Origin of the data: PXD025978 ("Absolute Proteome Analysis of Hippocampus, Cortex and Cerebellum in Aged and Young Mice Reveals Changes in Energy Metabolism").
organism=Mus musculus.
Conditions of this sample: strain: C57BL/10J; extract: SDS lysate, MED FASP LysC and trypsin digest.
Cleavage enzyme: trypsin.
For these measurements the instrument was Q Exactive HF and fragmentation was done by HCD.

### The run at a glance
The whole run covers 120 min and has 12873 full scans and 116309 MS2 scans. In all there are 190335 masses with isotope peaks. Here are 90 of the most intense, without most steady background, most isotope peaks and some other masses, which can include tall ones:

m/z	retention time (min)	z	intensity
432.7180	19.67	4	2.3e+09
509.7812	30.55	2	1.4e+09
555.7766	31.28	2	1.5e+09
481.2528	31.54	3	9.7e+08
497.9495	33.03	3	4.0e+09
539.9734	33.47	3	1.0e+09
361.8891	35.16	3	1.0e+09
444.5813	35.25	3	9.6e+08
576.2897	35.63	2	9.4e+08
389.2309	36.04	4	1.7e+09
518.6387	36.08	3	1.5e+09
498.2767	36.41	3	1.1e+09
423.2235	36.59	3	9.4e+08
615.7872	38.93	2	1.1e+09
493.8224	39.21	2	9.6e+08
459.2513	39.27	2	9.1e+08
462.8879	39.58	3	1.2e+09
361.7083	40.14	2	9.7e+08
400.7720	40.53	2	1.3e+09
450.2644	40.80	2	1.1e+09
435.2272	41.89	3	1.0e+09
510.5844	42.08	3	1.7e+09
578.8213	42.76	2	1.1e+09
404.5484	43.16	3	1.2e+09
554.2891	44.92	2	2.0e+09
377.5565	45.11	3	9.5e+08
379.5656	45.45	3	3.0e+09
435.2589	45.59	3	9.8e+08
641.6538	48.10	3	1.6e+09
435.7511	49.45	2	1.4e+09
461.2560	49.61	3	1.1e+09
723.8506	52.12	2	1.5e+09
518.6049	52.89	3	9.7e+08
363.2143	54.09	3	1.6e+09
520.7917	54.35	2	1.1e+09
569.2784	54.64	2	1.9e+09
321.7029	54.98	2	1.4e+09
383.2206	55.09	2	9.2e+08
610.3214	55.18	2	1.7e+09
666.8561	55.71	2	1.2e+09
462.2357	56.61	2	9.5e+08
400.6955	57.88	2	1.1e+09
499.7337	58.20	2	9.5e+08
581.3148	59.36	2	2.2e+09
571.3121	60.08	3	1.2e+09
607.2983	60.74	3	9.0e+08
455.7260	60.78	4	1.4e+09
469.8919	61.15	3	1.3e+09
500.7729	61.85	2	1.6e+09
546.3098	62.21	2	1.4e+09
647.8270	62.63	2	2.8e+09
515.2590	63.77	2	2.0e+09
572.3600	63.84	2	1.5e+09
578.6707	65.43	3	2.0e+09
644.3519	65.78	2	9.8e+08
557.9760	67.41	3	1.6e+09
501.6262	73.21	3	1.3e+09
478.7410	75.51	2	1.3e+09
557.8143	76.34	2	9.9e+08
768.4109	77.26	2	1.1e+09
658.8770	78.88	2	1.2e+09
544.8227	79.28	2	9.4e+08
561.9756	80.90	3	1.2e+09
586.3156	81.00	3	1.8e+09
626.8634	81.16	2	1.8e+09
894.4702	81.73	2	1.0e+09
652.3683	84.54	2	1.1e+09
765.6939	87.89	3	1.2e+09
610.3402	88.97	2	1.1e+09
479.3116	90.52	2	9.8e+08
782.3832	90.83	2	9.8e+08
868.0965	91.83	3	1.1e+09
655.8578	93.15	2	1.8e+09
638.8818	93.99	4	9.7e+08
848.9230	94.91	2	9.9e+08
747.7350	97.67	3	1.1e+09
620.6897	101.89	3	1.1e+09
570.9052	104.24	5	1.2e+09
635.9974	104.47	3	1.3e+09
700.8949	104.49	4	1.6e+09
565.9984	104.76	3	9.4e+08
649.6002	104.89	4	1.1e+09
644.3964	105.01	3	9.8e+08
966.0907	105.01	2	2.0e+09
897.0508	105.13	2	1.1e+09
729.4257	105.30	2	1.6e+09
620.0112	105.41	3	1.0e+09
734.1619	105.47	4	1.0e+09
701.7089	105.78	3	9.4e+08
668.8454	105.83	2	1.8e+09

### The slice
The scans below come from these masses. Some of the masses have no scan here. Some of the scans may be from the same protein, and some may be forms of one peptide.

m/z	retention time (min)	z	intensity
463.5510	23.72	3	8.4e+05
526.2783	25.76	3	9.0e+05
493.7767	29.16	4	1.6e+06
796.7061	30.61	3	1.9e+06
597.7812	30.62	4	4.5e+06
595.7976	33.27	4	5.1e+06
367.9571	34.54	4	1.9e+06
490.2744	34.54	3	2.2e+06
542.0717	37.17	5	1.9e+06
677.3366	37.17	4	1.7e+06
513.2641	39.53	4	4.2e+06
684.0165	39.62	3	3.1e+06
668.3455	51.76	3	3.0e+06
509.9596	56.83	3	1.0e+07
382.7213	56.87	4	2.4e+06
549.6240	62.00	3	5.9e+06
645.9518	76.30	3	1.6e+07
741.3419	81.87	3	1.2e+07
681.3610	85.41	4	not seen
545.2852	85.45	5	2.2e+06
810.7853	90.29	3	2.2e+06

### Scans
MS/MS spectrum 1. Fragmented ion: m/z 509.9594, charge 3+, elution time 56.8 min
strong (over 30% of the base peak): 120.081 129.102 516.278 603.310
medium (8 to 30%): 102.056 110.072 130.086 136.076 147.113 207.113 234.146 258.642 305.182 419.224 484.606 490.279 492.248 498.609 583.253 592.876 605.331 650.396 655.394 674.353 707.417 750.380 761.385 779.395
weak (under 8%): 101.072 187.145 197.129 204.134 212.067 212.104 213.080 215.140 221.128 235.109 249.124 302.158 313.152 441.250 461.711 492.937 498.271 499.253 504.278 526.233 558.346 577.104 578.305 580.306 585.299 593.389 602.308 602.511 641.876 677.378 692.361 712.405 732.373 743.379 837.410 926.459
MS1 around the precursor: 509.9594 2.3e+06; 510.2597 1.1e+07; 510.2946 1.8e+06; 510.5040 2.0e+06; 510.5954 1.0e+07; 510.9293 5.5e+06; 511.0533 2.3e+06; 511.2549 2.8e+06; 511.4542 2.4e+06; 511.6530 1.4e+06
Peak identities: 102.056 [E immonium], 129.102 [y_1-H2O], 130.086 [y_1-NH3], 147.113 [y_1], 212.067 [b_2-NH3], 504.278 [precursor-NH3+++], 592.876 [y_10++], 641.876 [y_11-NH3++], 650.396 [y_11++], 707.417 [y_12++]
Putative peptide: NNDVRLELSRLAK
Estimated probability: 90%
Could also be: none

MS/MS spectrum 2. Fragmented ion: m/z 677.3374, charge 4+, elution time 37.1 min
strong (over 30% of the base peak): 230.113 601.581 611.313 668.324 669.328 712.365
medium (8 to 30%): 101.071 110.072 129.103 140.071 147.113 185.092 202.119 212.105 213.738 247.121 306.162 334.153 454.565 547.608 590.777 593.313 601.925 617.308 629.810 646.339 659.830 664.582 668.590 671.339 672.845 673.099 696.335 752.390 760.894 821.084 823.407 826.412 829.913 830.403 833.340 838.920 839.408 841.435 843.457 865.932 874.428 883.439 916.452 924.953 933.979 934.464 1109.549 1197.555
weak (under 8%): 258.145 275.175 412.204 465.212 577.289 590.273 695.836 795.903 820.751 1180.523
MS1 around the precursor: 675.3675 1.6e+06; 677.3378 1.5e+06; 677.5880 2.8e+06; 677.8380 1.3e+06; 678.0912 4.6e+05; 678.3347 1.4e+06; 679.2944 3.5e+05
Peak identities: 101.071 [a_1], 110.072 [H immonium], 129.103 [y_1-H2O], 147.113 [y_1], 202.119 [a_2], 212.105 [b_2-H2O], 230.113 [b_2], 258.145 [y_2-H2O], 306.162 [y_5++], 412.204 [y_7-NH3++], 465.212 [b_8-NH3++], 590.273 [b_10-H2O++], 611.313 [y_5], 695.836 [b_12-NH3++], 712.365 [y_6], 760.894 [b_13++], 826.412 [y_22+++], 838.920 [b_15-H2O++], 839.408 [b_15-NH3++], 874.428 [b_16-H2O++], 883.439 [b_16++], 924.953 [b_17-H2O++], 1180.523 [b_10-NH3], 1197.555 [b_10]
Putative peptide: QTPGDRQYNHPILSSATQTPTHEK
Estimated probability: 90%
Could also be: none

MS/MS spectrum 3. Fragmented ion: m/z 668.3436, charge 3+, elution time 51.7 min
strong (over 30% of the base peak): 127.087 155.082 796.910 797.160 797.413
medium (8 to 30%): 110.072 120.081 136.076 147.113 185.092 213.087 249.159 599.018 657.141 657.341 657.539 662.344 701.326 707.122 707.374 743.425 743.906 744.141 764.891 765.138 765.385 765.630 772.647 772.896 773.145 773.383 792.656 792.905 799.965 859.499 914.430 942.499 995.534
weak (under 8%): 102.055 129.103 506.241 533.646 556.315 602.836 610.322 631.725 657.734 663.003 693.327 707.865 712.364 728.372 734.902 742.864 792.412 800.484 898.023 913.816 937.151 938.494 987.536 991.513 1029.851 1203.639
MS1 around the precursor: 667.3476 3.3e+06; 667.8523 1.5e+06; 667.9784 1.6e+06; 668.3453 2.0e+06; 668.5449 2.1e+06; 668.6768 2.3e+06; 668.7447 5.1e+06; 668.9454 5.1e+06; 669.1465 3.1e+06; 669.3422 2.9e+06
Peak identities: 102.055 [E immonium], 110.072 [H immonium], 129.103 [y_1-H2O], 136.076 [Y immonium], 147.113 [y_1], 662.344 [precursor-H2O+++], 701.326 [b_6], 707.374 [y_12-H2O++], 707.865 [y_12-NH3++], 859.499 [y_7], 1203.639 [y_10]
Putative peptide: HTGYLEVSEQSQELVRK
Estimated probability: 90%
Could also be: none

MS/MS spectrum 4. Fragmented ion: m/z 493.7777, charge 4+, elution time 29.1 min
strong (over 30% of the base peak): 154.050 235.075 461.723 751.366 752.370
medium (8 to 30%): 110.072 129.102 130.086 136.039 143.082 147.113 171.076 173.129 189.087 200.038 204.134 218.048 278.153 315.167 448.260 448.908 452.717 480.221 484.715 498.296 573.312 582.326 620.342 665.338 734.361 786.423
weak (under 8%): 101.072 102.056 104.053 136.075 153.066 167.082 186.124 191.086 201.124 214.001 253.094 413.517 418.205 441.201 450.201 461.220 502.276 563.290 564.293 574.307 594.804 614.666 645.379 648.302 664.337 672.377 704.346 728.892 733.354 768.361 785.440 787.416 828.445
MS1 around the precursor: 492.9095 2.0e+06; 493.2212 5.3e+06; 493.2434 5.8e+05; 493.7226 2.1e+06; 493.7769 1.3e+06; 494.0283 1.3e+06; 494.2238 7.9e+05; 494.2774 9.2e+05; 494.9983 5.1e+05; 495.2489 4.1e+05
Peak identities: 101.072 [Q immonium], 102.056 [E immonium], 110.072 [H immonium], 129.102 [y_1-H2O], 130.086 [y_1-NH3], 147.113 [y_1], 186.124 [y_2-H2O], 204.134 [y_2], 315.167 [y_3-NH3], 480.221 [b_4], 498.296 [y_13+++], 582.326 [y_15+++], 620.342 [y_16+++], 785.440 [b_13++]
Putative peptide: INHDLRHRVTVVEAQGK
Estimated probability: 90%
Could also be: none

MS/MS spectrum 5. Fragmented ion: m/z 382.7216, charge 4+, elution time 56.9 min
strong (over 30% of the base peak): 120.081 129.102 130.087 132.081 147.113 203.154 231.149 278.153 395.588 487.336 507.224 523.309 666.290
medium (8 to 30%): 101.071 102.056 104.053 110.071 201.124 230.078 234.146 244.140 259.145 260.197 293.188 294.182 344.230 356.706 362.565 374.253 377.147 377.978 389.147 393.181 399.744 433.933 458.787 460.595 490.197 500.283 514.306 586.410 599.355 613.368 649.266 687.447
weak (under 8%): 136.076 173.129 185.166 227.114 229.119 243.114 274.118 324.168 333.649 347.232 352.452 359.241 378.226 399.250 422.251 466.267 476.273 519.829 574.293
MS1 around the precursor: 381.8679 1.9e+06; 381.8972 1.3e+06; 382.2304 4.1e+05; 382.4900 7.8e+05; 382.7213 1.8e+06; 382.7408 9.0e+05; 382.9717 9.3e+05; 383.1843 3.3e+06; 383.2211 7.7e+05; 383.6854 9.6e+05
Peak identities: 102.056 [E immonium], 129.102 [y_1-H2O], 130.087 [y_1-NH3], 147.113 [y_1], 201.124 [y_2-NH3], 344.230 [y_6++], 362.565 [y_9+++], 395.588 [y_10+++], 399.744 [y_7-H2O++], 433.933 [y_11+++], 487.336 [y_4], 687.447 [y_6]
Putative peptide: NNDVRLELSRLAK
Estimated probability: 99%
Could also be: none

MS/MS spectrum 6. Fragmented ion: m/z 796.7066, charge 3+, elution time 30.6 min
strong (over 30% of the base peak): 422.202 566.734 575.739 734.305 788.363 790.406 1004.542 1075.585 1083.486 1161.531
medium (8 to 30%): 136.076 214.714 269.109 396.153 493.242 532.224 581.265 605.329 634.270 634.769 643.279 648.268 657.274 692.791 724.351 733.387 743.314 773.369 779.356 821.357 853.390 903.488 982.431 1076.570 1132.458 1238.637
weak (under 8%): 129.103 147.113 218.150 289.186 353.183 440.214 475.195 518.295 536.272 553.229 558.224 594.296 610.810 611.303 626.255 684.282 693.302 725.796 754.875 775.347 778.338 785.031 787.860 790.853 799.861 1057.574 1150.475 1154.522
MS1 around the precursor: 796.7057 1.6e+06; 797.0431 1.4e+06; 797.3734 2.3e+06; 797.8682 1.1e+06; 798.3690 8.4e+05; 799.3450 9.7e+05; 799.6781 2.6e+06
Peak identities: 129.103 [y_1-H2O], 136.076 [Y immonium], 147.113 [y_1], 218.150 [y_2], 269.109 [b_2], 289.186 [y_3], 518.295 [y_5], 532.224 [b_10++], 566.734 [b_11-H2O++], 575.739 [b_11++], 605.329 [y_6], 611.303 [y_12-NH3++], 648.268 [b_12-H2O++], 657.274 [b_12++], 684.282 [b_13-NH3++], 692.791 [b_13++], 733.387 [y_7], 734.305 [b_14-H2O++], 743.314 [b_14++], 790.406 [y_8], 790.853 [b_15-H2O++], 799.861 [b_15++], 903.488 [y_9], 1004.542 [y_10], 1057.574 [y_11-H2O], 1075.585 [y_11], 1132.458 [b_11-H2O], 1150.475 [b_11], 1238.637 [y_12]
Putative peptide: MHSHPSASNNSYATLGQSQTAAK
Estimated probability: 99%
Could also be: none

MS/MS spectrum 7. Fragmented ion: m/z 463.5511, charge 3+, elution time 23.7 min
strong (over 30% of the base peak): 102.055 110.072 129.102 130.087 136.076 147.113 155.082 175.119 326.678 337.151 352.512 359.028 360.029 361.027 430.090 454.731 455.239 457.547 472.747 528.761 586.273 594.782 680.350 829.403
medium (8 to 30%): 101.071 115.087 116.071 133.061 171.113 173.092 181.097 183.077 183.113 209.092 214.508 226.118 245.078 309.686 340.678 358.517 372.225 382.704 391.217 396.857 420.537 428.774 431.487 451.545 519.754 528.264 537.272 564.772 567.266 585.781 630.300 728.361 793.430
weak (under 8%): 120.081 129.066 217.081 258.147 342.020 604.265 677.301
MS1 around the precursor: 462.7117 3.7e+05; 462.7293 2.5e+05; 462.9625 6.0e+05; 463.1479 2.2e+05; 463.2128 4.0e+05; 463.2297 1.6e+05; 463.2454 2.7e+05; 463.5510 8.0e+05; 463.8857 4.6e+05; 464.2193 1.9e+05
Peak identities: 102.055 [a_1], 136.076 [Y immonium], 173.092 [a_2], 175.119 [y_1], 183.077 [b_2-H2O], 309.686 [y_4++], 358.517 [y_7+++], 382.704 [y_5-NH3++], 391.217 [y_5++], 396.857 [y_8+++], 420.537 [y_9+++], 457.547 [precursor-H2O+++], 472.747 [y_6++], 528.264 [y_7-H2O++], 528.761 [y_7-NH3++], 537.272 [y_7++], 585.781 [y_8-H2O++], 586.273 [y_8-NH3++], 594.782 [y_8++], 630.300 [y_9++]
Putative peptide: EADEYYMRRR
Estimated probability: 99%
Could also be: none

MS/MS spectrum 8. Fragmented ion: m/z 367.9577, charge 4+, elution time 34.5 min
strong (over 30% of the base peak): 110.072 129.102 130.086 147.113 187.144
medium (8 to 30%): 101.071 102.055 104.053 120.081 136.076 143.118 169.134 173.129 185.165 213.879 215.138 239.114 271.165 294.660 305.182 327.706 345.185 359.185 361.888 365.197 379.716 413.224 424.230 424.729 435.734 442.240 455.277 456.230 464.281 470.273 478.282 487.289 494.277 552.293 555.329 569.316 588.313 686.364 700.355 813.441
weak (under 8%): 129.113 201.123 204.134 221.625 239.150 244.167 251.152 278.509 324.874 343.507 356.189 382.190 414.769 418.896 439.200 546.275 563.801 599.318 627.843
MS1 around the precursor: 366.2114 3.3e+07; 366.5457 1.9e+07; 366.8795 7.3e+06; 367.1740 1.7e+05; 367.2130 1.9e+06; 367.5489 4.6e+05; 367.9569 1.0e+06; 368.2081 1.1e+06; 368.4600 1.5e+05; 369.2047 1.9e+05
Peak identities: 101.071 [Q immonium], 104.053 [M immonium], 110.072 [H immonium], 129.102 [y_1-H2O], 129.113 [R immonium], 130.086 [y_1-NH3], 147.113 [y_1], 187.144 [a_2], 204.134 [y_2], 215.138 [b_2], 221.625 [y_4++], 305.182 [y_3], 382.190 [int. MLH], 418.896 [y_11+++], 424.230 [y_4-H2O], 442.240 [y_4], 456.230 [int. QRNG], 555.329 [y_5], 627.843 [y_11++], 686.364 [y_6]
Putative peptide: TLQRNGLMLHTGK
Estimated probability: 99%
Could also be: none

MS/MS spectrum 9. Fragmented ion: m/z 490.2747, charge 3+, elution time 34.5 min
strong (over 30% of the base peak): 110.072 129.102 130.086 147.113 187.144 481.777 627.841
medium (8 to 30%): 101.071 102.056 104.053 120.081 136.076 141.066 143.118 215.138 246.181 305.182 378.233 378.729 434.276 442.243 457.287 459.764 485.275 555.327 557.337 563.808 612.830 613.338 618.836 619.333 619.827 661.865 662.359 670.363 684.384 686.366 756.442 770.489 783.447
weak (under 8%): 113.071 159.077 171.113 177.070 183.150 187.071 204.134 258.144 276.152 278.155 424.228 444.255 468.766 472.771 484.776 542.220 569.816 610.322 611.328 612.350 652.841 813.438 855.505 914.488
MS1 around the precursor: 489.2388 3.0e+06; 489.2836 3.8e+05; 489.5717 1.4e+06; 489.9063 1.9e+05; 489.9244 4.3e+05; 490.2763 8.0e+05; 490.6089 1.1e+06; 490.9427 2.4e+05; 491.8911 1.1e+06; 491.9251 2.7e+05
Same neutral mass as scan 8, at another charge and at about the same time. Shared peaks include scan 8's b_2, y_1, y_2, y_3, y_4, y_5, y_6 and y_11++.
Peak identities: 101.071 [Q immonium], 104.053 [M immonium], 110.072 [H immonium], 129.102 [y_1-H2O], 130.086 [y_1-NH3], 141.066 [int. TG-H2O], 143.118 [int. GL-CO], 147.113 [y_1], 159.077 [int. TG], 171.113 [int. GL], 187.144 [a_2], 204.134 [y_2], 215.138 [b_2], 305.182 [y_3], 424.228 [y_4-H2O], 442.243 [y_4], 555.327 [y_5], 563.808 [y_10++], 613.338 [b_5], 618.836 [y_11-H2O++], 619.333 [y_11-NH3++], 627.841 [y_11++], 652.841 [b_12-H2O++], 670.363 [b_6], 684.384 [y_12++], 686.366 [y_6], 783.447 [b_7], 914.488 [b_8]
Putative peptide: TLQRNGLMLHTGK
Estimated probability: 99%
Could also be: none

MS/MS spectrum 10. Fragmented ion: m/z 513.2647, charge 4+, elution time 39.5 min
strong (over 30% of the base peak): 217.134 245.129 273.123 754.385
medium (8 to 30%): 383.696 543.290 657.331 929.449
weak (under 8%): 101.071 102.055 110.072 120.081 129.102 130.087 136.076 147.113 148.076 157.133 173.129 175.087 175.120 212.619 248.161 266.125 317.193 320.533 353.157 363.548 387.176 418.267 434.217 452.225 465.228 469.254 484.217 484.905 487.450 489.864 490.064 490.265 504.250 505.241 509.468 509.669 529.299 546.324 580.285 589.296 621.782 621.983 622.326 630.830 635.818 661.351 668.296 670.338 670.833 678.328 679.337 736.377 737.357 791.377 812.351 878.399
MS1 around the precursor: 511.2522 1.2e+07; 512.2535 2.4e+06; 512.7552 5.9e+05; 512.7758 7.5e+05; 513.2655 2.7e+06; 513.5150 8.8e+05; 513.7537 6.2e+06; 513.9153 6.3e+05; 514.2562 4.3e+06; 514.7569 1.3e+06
Peak identities: 101.071 [Q immonium], 102.055 [E immonium], 110.072 [H immonium], 129.102 [y_1-H2O], 130.087 [y_1-NH3], 147.113 [y_1], 248.161 [y_2], 266.125 [b_2], 353.157 [b_3], 418.267 [y_4], 434.217 [b_4-H2O], 452.225 [b_4], 529.299 [y_5-NH3], 546.324 [y_5], 580.285 [b_5], 630.830 [b_11++], 661.351 [y_6], 670.338 [y_12-H2O++], 670.833 [y_12-NH3++], 679.337 [y_12++]
Putative peptide: HQSVQLPREGQEDQGLTK
Estimated probability: 90%
Could also be: none

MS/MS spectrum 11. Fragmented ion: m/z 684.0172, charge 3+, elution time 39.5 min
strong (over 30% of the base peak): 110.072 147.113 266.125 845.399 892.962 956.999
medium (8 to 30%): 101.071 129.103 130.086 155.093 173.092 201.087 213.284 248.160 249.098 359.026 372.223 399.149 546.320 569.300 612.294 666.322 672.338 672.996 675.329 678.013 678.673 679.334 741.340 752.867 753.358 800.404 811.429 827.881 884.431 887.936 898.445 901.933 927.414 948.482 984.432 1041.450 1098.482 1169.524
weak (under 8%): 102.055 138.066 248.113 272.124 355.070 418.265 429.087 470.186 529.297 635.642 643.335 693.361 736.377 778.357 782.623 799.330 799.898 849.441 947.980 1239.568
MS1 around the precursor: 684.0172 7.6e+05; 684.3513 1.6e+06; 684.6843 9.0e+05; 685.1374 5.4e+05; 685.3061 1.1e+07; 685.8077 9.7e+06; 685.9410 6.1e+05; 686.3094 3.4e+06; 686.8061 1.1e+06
The same neutral mass as scan 10, at another charge and at about the same time. The peaks in common include that scan's b_2, y_1, y_2, y_4, y_5 and y_12++.
Peak identities: 101.071 [Q immonium], 102.055 [E immonium], 110.072 [H immonium], 129.103 [y_1-H2O], 130.086 [y_1-NH3], 147.113 [y_1], 248.113 [b_2-H2O], 248.160 [y_2], 249.098 [b_2-NH3], 266.125 [b_2], 418.265 [y_4], 529.297 [y_5-NH3], 546.320 [y_5], 643.335 [y_6-H2O], 678.013 [precursor-H2O+++], 679.334 [y_12++], 693.361 [b_6], 752.867 [b_13++], 799.898 [y_14++], 845.399 [b_15++], 849.441 [y_15++], 884.431 [y_16-NH3++], 892.962 [y_16++], 901.933 [b_16++], 947.980 [y_17-H2O++], 948.482 [y_17-NH3++], 956.999 [y_17++]
Putative peptide: HQSVQLPREGQEDQGLTK
Estimated probability: 99%
Could also be: none

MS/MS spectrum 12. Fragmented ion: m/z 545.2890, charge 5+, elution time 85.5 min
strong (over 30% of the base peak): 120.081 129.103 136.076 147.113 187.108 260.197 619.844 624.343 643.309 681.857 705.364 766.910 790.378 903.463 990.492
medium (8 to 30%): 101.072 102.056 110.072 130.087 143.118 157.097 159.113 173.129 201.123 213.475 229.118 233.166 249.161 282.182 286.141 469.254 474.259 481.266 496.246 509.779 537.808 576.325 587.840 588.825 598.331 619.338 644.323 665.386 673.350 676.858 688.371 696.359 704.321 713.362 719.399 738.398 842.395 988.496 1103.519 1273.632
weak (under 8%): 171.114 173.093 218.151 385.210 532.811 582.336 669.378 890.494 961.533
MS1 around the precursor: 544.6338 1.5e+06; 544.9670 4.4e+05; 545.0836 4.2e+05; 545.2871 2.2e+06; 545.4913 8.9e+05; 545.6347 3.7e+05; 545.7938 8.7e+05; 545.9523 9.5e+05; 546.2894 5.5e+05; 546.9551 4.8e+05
Peak identities: 101.072 [Q immonium], 102.056 [a_1], 110.072 [H immonium], 129.103 [y_1-H2O], 130.087 [y_1-NH3], 136.076 [Y immonium], 147.113 [y_1], 173.093 [a_2], 187.108 [y_2-NH3], 286.141 [int. LGD], 469.254 [y_4], 481.266 [y_8++], 537.808 [y_9++], 582.336 [y_5], 619.338 [y_10++], 676.858 [y_11++], 696.359 [y_12-H2O++], 705.364 [y_12++], 719.399 [y_6], 961.533 [y_8]
Putative peptide: EAVLVRVDSSSGLGDYLELHIHQGK
Estimated probability: 90%
Could also be: none

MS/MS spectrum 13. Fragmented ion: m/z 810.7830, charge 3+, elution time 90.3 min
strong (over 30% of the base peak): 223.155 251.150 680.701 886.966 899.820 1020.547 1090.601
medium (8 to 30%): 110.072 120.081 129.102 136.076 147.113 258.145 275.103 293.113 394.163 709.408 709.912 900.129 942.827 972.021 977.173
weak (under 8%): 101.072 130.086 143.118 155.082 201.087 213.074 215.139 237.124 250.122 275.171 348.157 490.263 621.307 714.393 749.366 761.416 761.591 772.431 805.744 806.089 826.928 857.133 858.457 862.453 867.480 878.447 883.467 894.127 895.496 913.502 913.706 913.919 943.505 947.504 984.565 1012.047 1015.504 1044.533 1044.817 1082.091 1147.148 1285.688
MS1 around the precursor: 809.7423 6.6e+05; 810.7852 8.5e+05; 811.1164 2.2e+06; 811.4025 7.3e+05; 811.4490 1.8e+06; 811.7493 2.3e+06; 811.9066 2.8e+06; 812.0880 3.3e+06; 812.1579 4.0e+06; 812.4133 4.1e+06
Peak identities: 101.072 [Q immonium], 110.072 [H immonium], 129.102 [y_1-H2O], 130.086 [y_1-NH3], 147.113 [y_1], 223.155 [a_2], 237.124 [y_4-NH3++], 251.150 [b_2], 258.145 [y_2-NH3], 275.171 [y_2], 490.263 [y_4], 621.307 [y_5], 749.366 [y_6], 862.453 [y_7], 913.502 [b_9-H2O], 943.505 [y_8-H2O], 984.565 [y_18++], 1082.091 [y_20-NH3++], 1090.601 [y_20++], 1147.148 [y_21++], 1285.688 [y_11]
Putative peptide: HLPDLAARGTLPLNVIQMSQQK
Estimated probability: 90%
Could also be: none

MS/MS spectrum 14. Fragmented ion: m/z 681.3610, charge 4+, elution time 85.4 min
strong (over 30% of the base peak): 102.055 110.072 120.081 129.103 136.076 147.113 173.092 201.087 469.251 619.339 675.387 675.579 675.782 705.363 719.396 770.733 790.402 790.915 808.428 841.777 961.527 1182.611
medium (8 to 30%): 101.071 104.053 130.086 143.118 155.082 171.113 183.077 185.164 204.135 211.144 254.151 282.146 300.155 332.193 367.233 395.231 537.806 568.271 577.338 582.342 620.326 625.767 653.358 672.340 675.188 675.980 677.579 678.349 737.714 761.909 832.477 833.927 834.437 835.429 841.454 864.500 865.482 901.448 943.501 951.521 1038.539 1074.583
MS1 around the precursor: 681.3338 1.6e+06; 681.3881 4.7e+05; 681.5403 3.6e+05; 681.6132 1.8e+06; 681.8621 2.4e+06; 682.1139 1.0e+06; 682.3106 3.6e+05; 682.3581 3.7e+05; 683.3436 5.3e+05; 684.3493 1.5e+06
The same neutral mass as scan 12, at another charge and at about the same time. Shared peaks include that scan's y_1, y_4, y_5, y_6, y_8, y_9++, y_10++ and y_12++.
Peak identities: 101.071 [Q immonium], 102.055 [a_1], 110.072 [H immonium], 129.103 [y_1-H2O], 130.086 [y_1-NH3], 136.076 [Y immonium], 143.118 [int. AV-CO], 147.113 [y_1], 171.113 [int. AV], 173.092 [a_2], 183.077 [b_2-H2O], 201.087 [b_2], 204.135 [y_2], 282.146 [b_3-H2O], 300.155 [b_3], 332.193 [y_3], 395.231 [b_4-H2O], 469.251 [y_4], 537.806 [y_9++], 582.342 [y_5], 619.339 [y_10++], 705.363 [y_12++], 719.396 [y_6], 737.714 [y_20+++], 761.909 [y_13++], 770.733 [y_21+++], 808.428 [y_22+++], 832.477 [y_7], 833.927 [y_15++], 841.454 [y_23+++], 864.500 [b_8-H2O], 865.482 [b_8-NH3], 951.521 [b_9-H2O], 961.527 [y_8], 1182.611 [b_12-H2O]
Putative peptide: EAVLVRVDSSSGLGDYLELHIHQGK
Estimated probability: 99%
Could also be: none

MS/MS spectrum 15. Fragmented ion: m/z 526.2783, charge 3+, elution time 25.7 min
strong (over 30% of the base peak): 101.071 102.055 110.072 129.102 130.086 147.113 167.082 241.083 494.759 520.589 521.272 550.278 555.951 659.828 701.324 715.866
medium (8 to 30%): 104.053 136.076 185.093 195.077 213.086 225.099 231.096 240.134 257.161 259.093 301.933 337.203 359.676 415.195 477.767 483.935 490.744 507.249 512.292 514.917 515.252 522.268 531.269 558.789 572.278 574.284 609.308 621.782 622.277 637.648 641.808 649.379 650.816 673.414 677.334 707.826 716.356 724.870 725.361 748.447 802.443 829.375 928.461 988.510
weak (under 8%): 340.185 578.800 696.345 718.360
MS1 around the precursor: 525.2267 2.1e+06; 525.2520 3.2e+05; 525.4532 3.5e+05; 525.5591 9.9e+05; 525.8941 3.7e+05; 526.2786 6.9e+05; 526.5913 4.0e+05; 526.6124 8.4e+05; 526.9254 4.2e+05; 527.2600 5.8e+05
Peak identities: 101.071 [Q immonium], 102.055 [E immonium], 129.102 [y_1-H2O], 130.086 [y_1-NH3], 147.113 [y_1], 257.161 [y_2-H2O], 415.195 [b_7++], 494.759 [y_8-NH3++], 558.789 [y_9-H2O++], 572.278 [b_5], 649.379 [y_5], 701.324 [b_6], 715.866 [b_12++], 748.447 [y_6], 829.375 [b_7], 928.461 [b_8], 988.510 [y_8-NH3]
Putative peptide: SQRAEEQVARFQK
Estimated probability: 90%
Could also be: none

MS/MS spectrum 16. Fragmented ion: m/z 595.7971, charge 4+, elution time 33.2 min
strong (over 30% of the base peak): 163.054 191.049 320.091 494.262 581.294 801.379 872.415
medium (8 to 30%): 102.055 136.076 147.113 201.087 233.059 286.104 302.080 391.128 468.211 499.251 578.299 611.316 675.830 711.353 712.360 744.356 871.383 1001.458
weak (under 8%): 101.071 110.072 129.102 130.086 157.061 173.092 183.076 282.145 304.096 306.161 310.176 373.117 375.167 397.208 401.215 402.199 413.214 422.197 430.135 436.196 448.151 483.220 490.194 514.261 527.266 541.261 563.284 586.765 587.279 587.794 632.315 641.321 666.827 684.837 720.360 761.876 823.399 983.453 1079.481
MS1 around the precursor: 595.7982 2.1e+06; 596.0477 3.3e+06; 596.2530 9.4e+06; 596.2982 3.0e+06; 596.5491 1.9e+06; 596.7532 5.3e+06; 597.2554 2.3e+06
Against scan 2, the neutral mass is about 326.16 Da lighter. Recurring here: scan 2's y_1, y_5, y_5++ and y_6. Moved by the same mass, divided by the ion's charge: scan 2's b_10 to 871.383 (b_7 here), b_16++ to 720.360 (b_13++ here).
Peak identities: 101.071 [Q immonium], 102.055 [E immonium], 110.072 [H immonium], 129.102 [y_1-H2O], 130.086 [y_1-NH3], 136.076 [Y immonium], 147.113 [y_1], 306.161 [y_5++], 413.214 [y_3], 436.196 [b_7++], 514.261 [y_4], 541.261 [b_9++], 611.316 [y_5], 632.315 [b_11-H2O++], 641.321 [b_11++], 675.830 [b_12-H2O++], 684.837 [b_12++], 711.353 [b_13-H2O++], 712.360 [y_6], 720.360 [b_13++], 761.876 [b_14-H2O++], 823.399 [y_7-NH3], 871.383 [b_7]
Putative peptide: GDRQYNHPILSSATQTPTHEK
Estimated probability: 99%
Could also be: none

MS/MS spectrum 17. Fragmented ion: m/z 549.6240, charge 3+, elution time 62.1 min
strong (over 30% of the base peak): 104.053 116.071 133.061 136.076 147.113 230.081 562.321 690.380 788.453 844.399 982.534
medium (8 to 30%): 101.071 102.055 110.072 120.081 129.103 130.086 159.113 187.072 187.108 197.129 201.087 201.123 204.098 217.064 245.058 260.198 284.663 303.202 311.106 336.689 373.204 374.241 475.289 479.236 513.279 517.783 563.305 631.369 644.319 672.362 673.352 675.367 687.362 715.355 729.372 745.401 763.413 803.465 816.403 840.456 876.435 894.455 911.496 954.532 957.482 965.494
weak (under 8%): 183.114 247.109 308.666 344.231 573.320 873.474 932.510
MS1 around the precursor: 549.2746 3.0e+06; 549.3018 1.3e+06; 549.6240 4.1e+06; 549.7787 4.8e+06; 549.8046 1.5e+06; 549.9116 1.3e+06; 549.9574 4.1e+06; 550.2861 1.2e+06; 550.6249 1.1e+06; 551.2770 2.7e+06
Peak identities: 101.071 [Q immonium], 102.055 [E immonium], 104.053 [M immonium], 129.103 [y_1-H2O], 130.086 [y_1-NH3], 147.113 [y_1], 201.123 [a_2], 303.202 [y_3], 336.689 [y_7-H2O++], 374.241 [y_4], 475.289 [y_5], 513.279 [b_4], 562.321 [y_6], 644.319 [b_5], 672.362 [y_7-H2O], 673.352 [y_7-NH3], 687.362 [a_6], 690.380 [y_7], 715.355 [b_6], 803.465 [y_8], 816.403 [a_7], 844.399 [b_7], 932.510 [y_9], 957.482 [b_8]
Putative peptide: DIRQMAEIQSTAGVK
Estimated probability: 99%
Could also be: none

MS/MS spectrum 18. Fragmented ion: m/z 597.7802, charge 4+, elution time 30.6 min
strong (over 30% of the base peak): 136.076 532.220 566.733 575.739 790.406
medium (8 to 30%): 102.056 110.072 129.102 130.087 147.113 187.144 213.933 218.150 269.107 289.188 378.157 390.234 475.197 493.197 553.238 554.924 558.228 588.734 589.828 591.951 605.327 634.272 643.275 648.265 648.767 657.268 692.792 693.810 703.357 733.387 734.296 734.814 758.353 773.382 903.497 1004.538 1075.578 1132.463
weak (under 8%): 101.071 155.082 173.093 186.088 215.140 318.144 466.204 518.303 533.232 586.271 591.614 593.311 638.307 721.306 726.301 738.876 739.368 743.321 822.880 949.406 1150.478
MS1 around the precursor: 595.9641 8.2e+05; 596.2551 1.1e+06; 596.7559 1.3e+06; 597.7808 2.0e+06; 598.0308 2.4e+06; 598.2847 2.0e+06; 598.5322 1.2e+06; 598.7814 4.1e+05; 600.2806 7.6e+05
Same neutral mass as scan 6, in a different charge state and at about the same time. Recurring here: that scan's y_3, y_5, y_6, y_7, y_8, y_9, y_10 and y_11.
Peak identities: 101.071 [Q immonium], 110.072 [H immonium], 129.102 [y_1-H2O], 130.087 [y_1-NH3], 136.076 [Y immonium], 147.113 [y_1], 155.082 [int. AT-H2O], 173.093 [int. AT], 186.088 [int. GQ], 187.144 [int. TL-CO], 215.140 [int. TL], 218.150 [y_2], 269.107 [b_2], 289.188 [y_3], 390.234 [y_4], 466.204 [b_9-H2O++], 475.197 [b_9++], 493.197 [b_4], 518.303 [y_5], 532.220 [b_10++], 566.733 [b_11-H2O++], 575.739 [b_11++], 605.327 [y_6], 648.265 [b_12-H2O++], 648.767 [b_12-NH3++], 657.268 [b_12++], 692.792 [b_13++], 733.387 [y_7], 734.296 [b_14-H2O++], 743.321 [b_14++], 773.382 [y_8-NH3], 790.406 [y_8], 903.497 [y_9], 949.406 [b_9], 1004.538 [y_10], 1075.578 [y_11], 1132.463 [b_11-H2O], 1150.478 [b_11]
Putative peptide: MHSHPSASNNSYATLGQSQTAAK
Estimated probability: 99%
Could also be: none

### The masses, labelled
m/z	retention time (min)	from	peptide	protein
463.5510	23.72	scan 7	EADEYYMRRR	Shisa6
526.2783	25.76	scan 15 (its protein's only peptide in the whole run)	SQRAEEQVARFQK	Atp2c1 (rests on one peptide)
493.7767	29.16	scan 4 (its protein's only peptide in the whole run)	INHDLRHRVTVVEAQGK	Rilpl1 (rests on one peptide)
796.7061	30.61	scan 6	MHSHPSASNNSYATLGQSQTAAK	Shisa6
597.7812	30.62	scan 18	MHSHPSASNNSYATLGQSQTAAK	Shisa6
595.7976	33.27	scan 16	GDRQYNHPILSSATQTPTHEK	Shisa6
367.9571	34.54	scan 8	TLQRNGLMLHTGK	Nrxn1 (or a close relative)
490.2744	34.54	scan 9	TLQRNGLMLHTGK	Nrxn1 (or a close relative)
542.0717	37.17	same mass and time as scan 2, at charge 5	QTPGDRQYNHPILSSATQTPTHEK	Shisa6
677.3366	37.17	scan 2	QTPGDRQYNHPILSSATQTPTHEK	Shisa6
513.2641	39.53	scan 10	HQSVQLPREGQEDQGLTK	Ptbp1
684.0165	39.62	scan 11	HQSVQLPREGQEDQGLTK	Ptbp1
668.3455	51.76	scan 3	HTGYLEVSEQSQELVRK	Trmt10c
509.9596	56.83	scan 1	NNDVRLELSRLAK	Nrxn1
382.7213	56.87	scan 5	NNDVRLELSRLAK	Nrxn1
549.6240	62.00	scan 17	DIRQMAEIQSTAGVK	Nrxn1
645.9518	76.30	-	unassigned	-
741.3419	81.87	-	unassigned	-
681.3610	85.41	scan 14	EAVLVRVDSSSGLGDYLELHIHQGK	Nrxn1
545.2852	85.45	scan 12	EAVLVRVDSSSGLGDYLELHIHQGK	Nrxn1
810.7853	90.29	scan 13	HLPDLAARGTLPLNVIQMSQQK	Shisa6

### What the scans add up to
- Scans 1, 5, 8, 9, 12, 14 and 17: 4 peptides of Neurexin-1 (Nrxn1, Q9CS84). These scans cover residues 314-326, 452-464, 662-676 and 1169-1193 of its 1514 residues. 1 of the peptides could also come from a close relative.
- Scans 2, 6, 7, 13, 16 and 18: 5 peptides of Protein shisa-6 (Shisa6, Q3UH99). These scans cover residues 270-293, 346-377 and 469-491 of its 525 residues.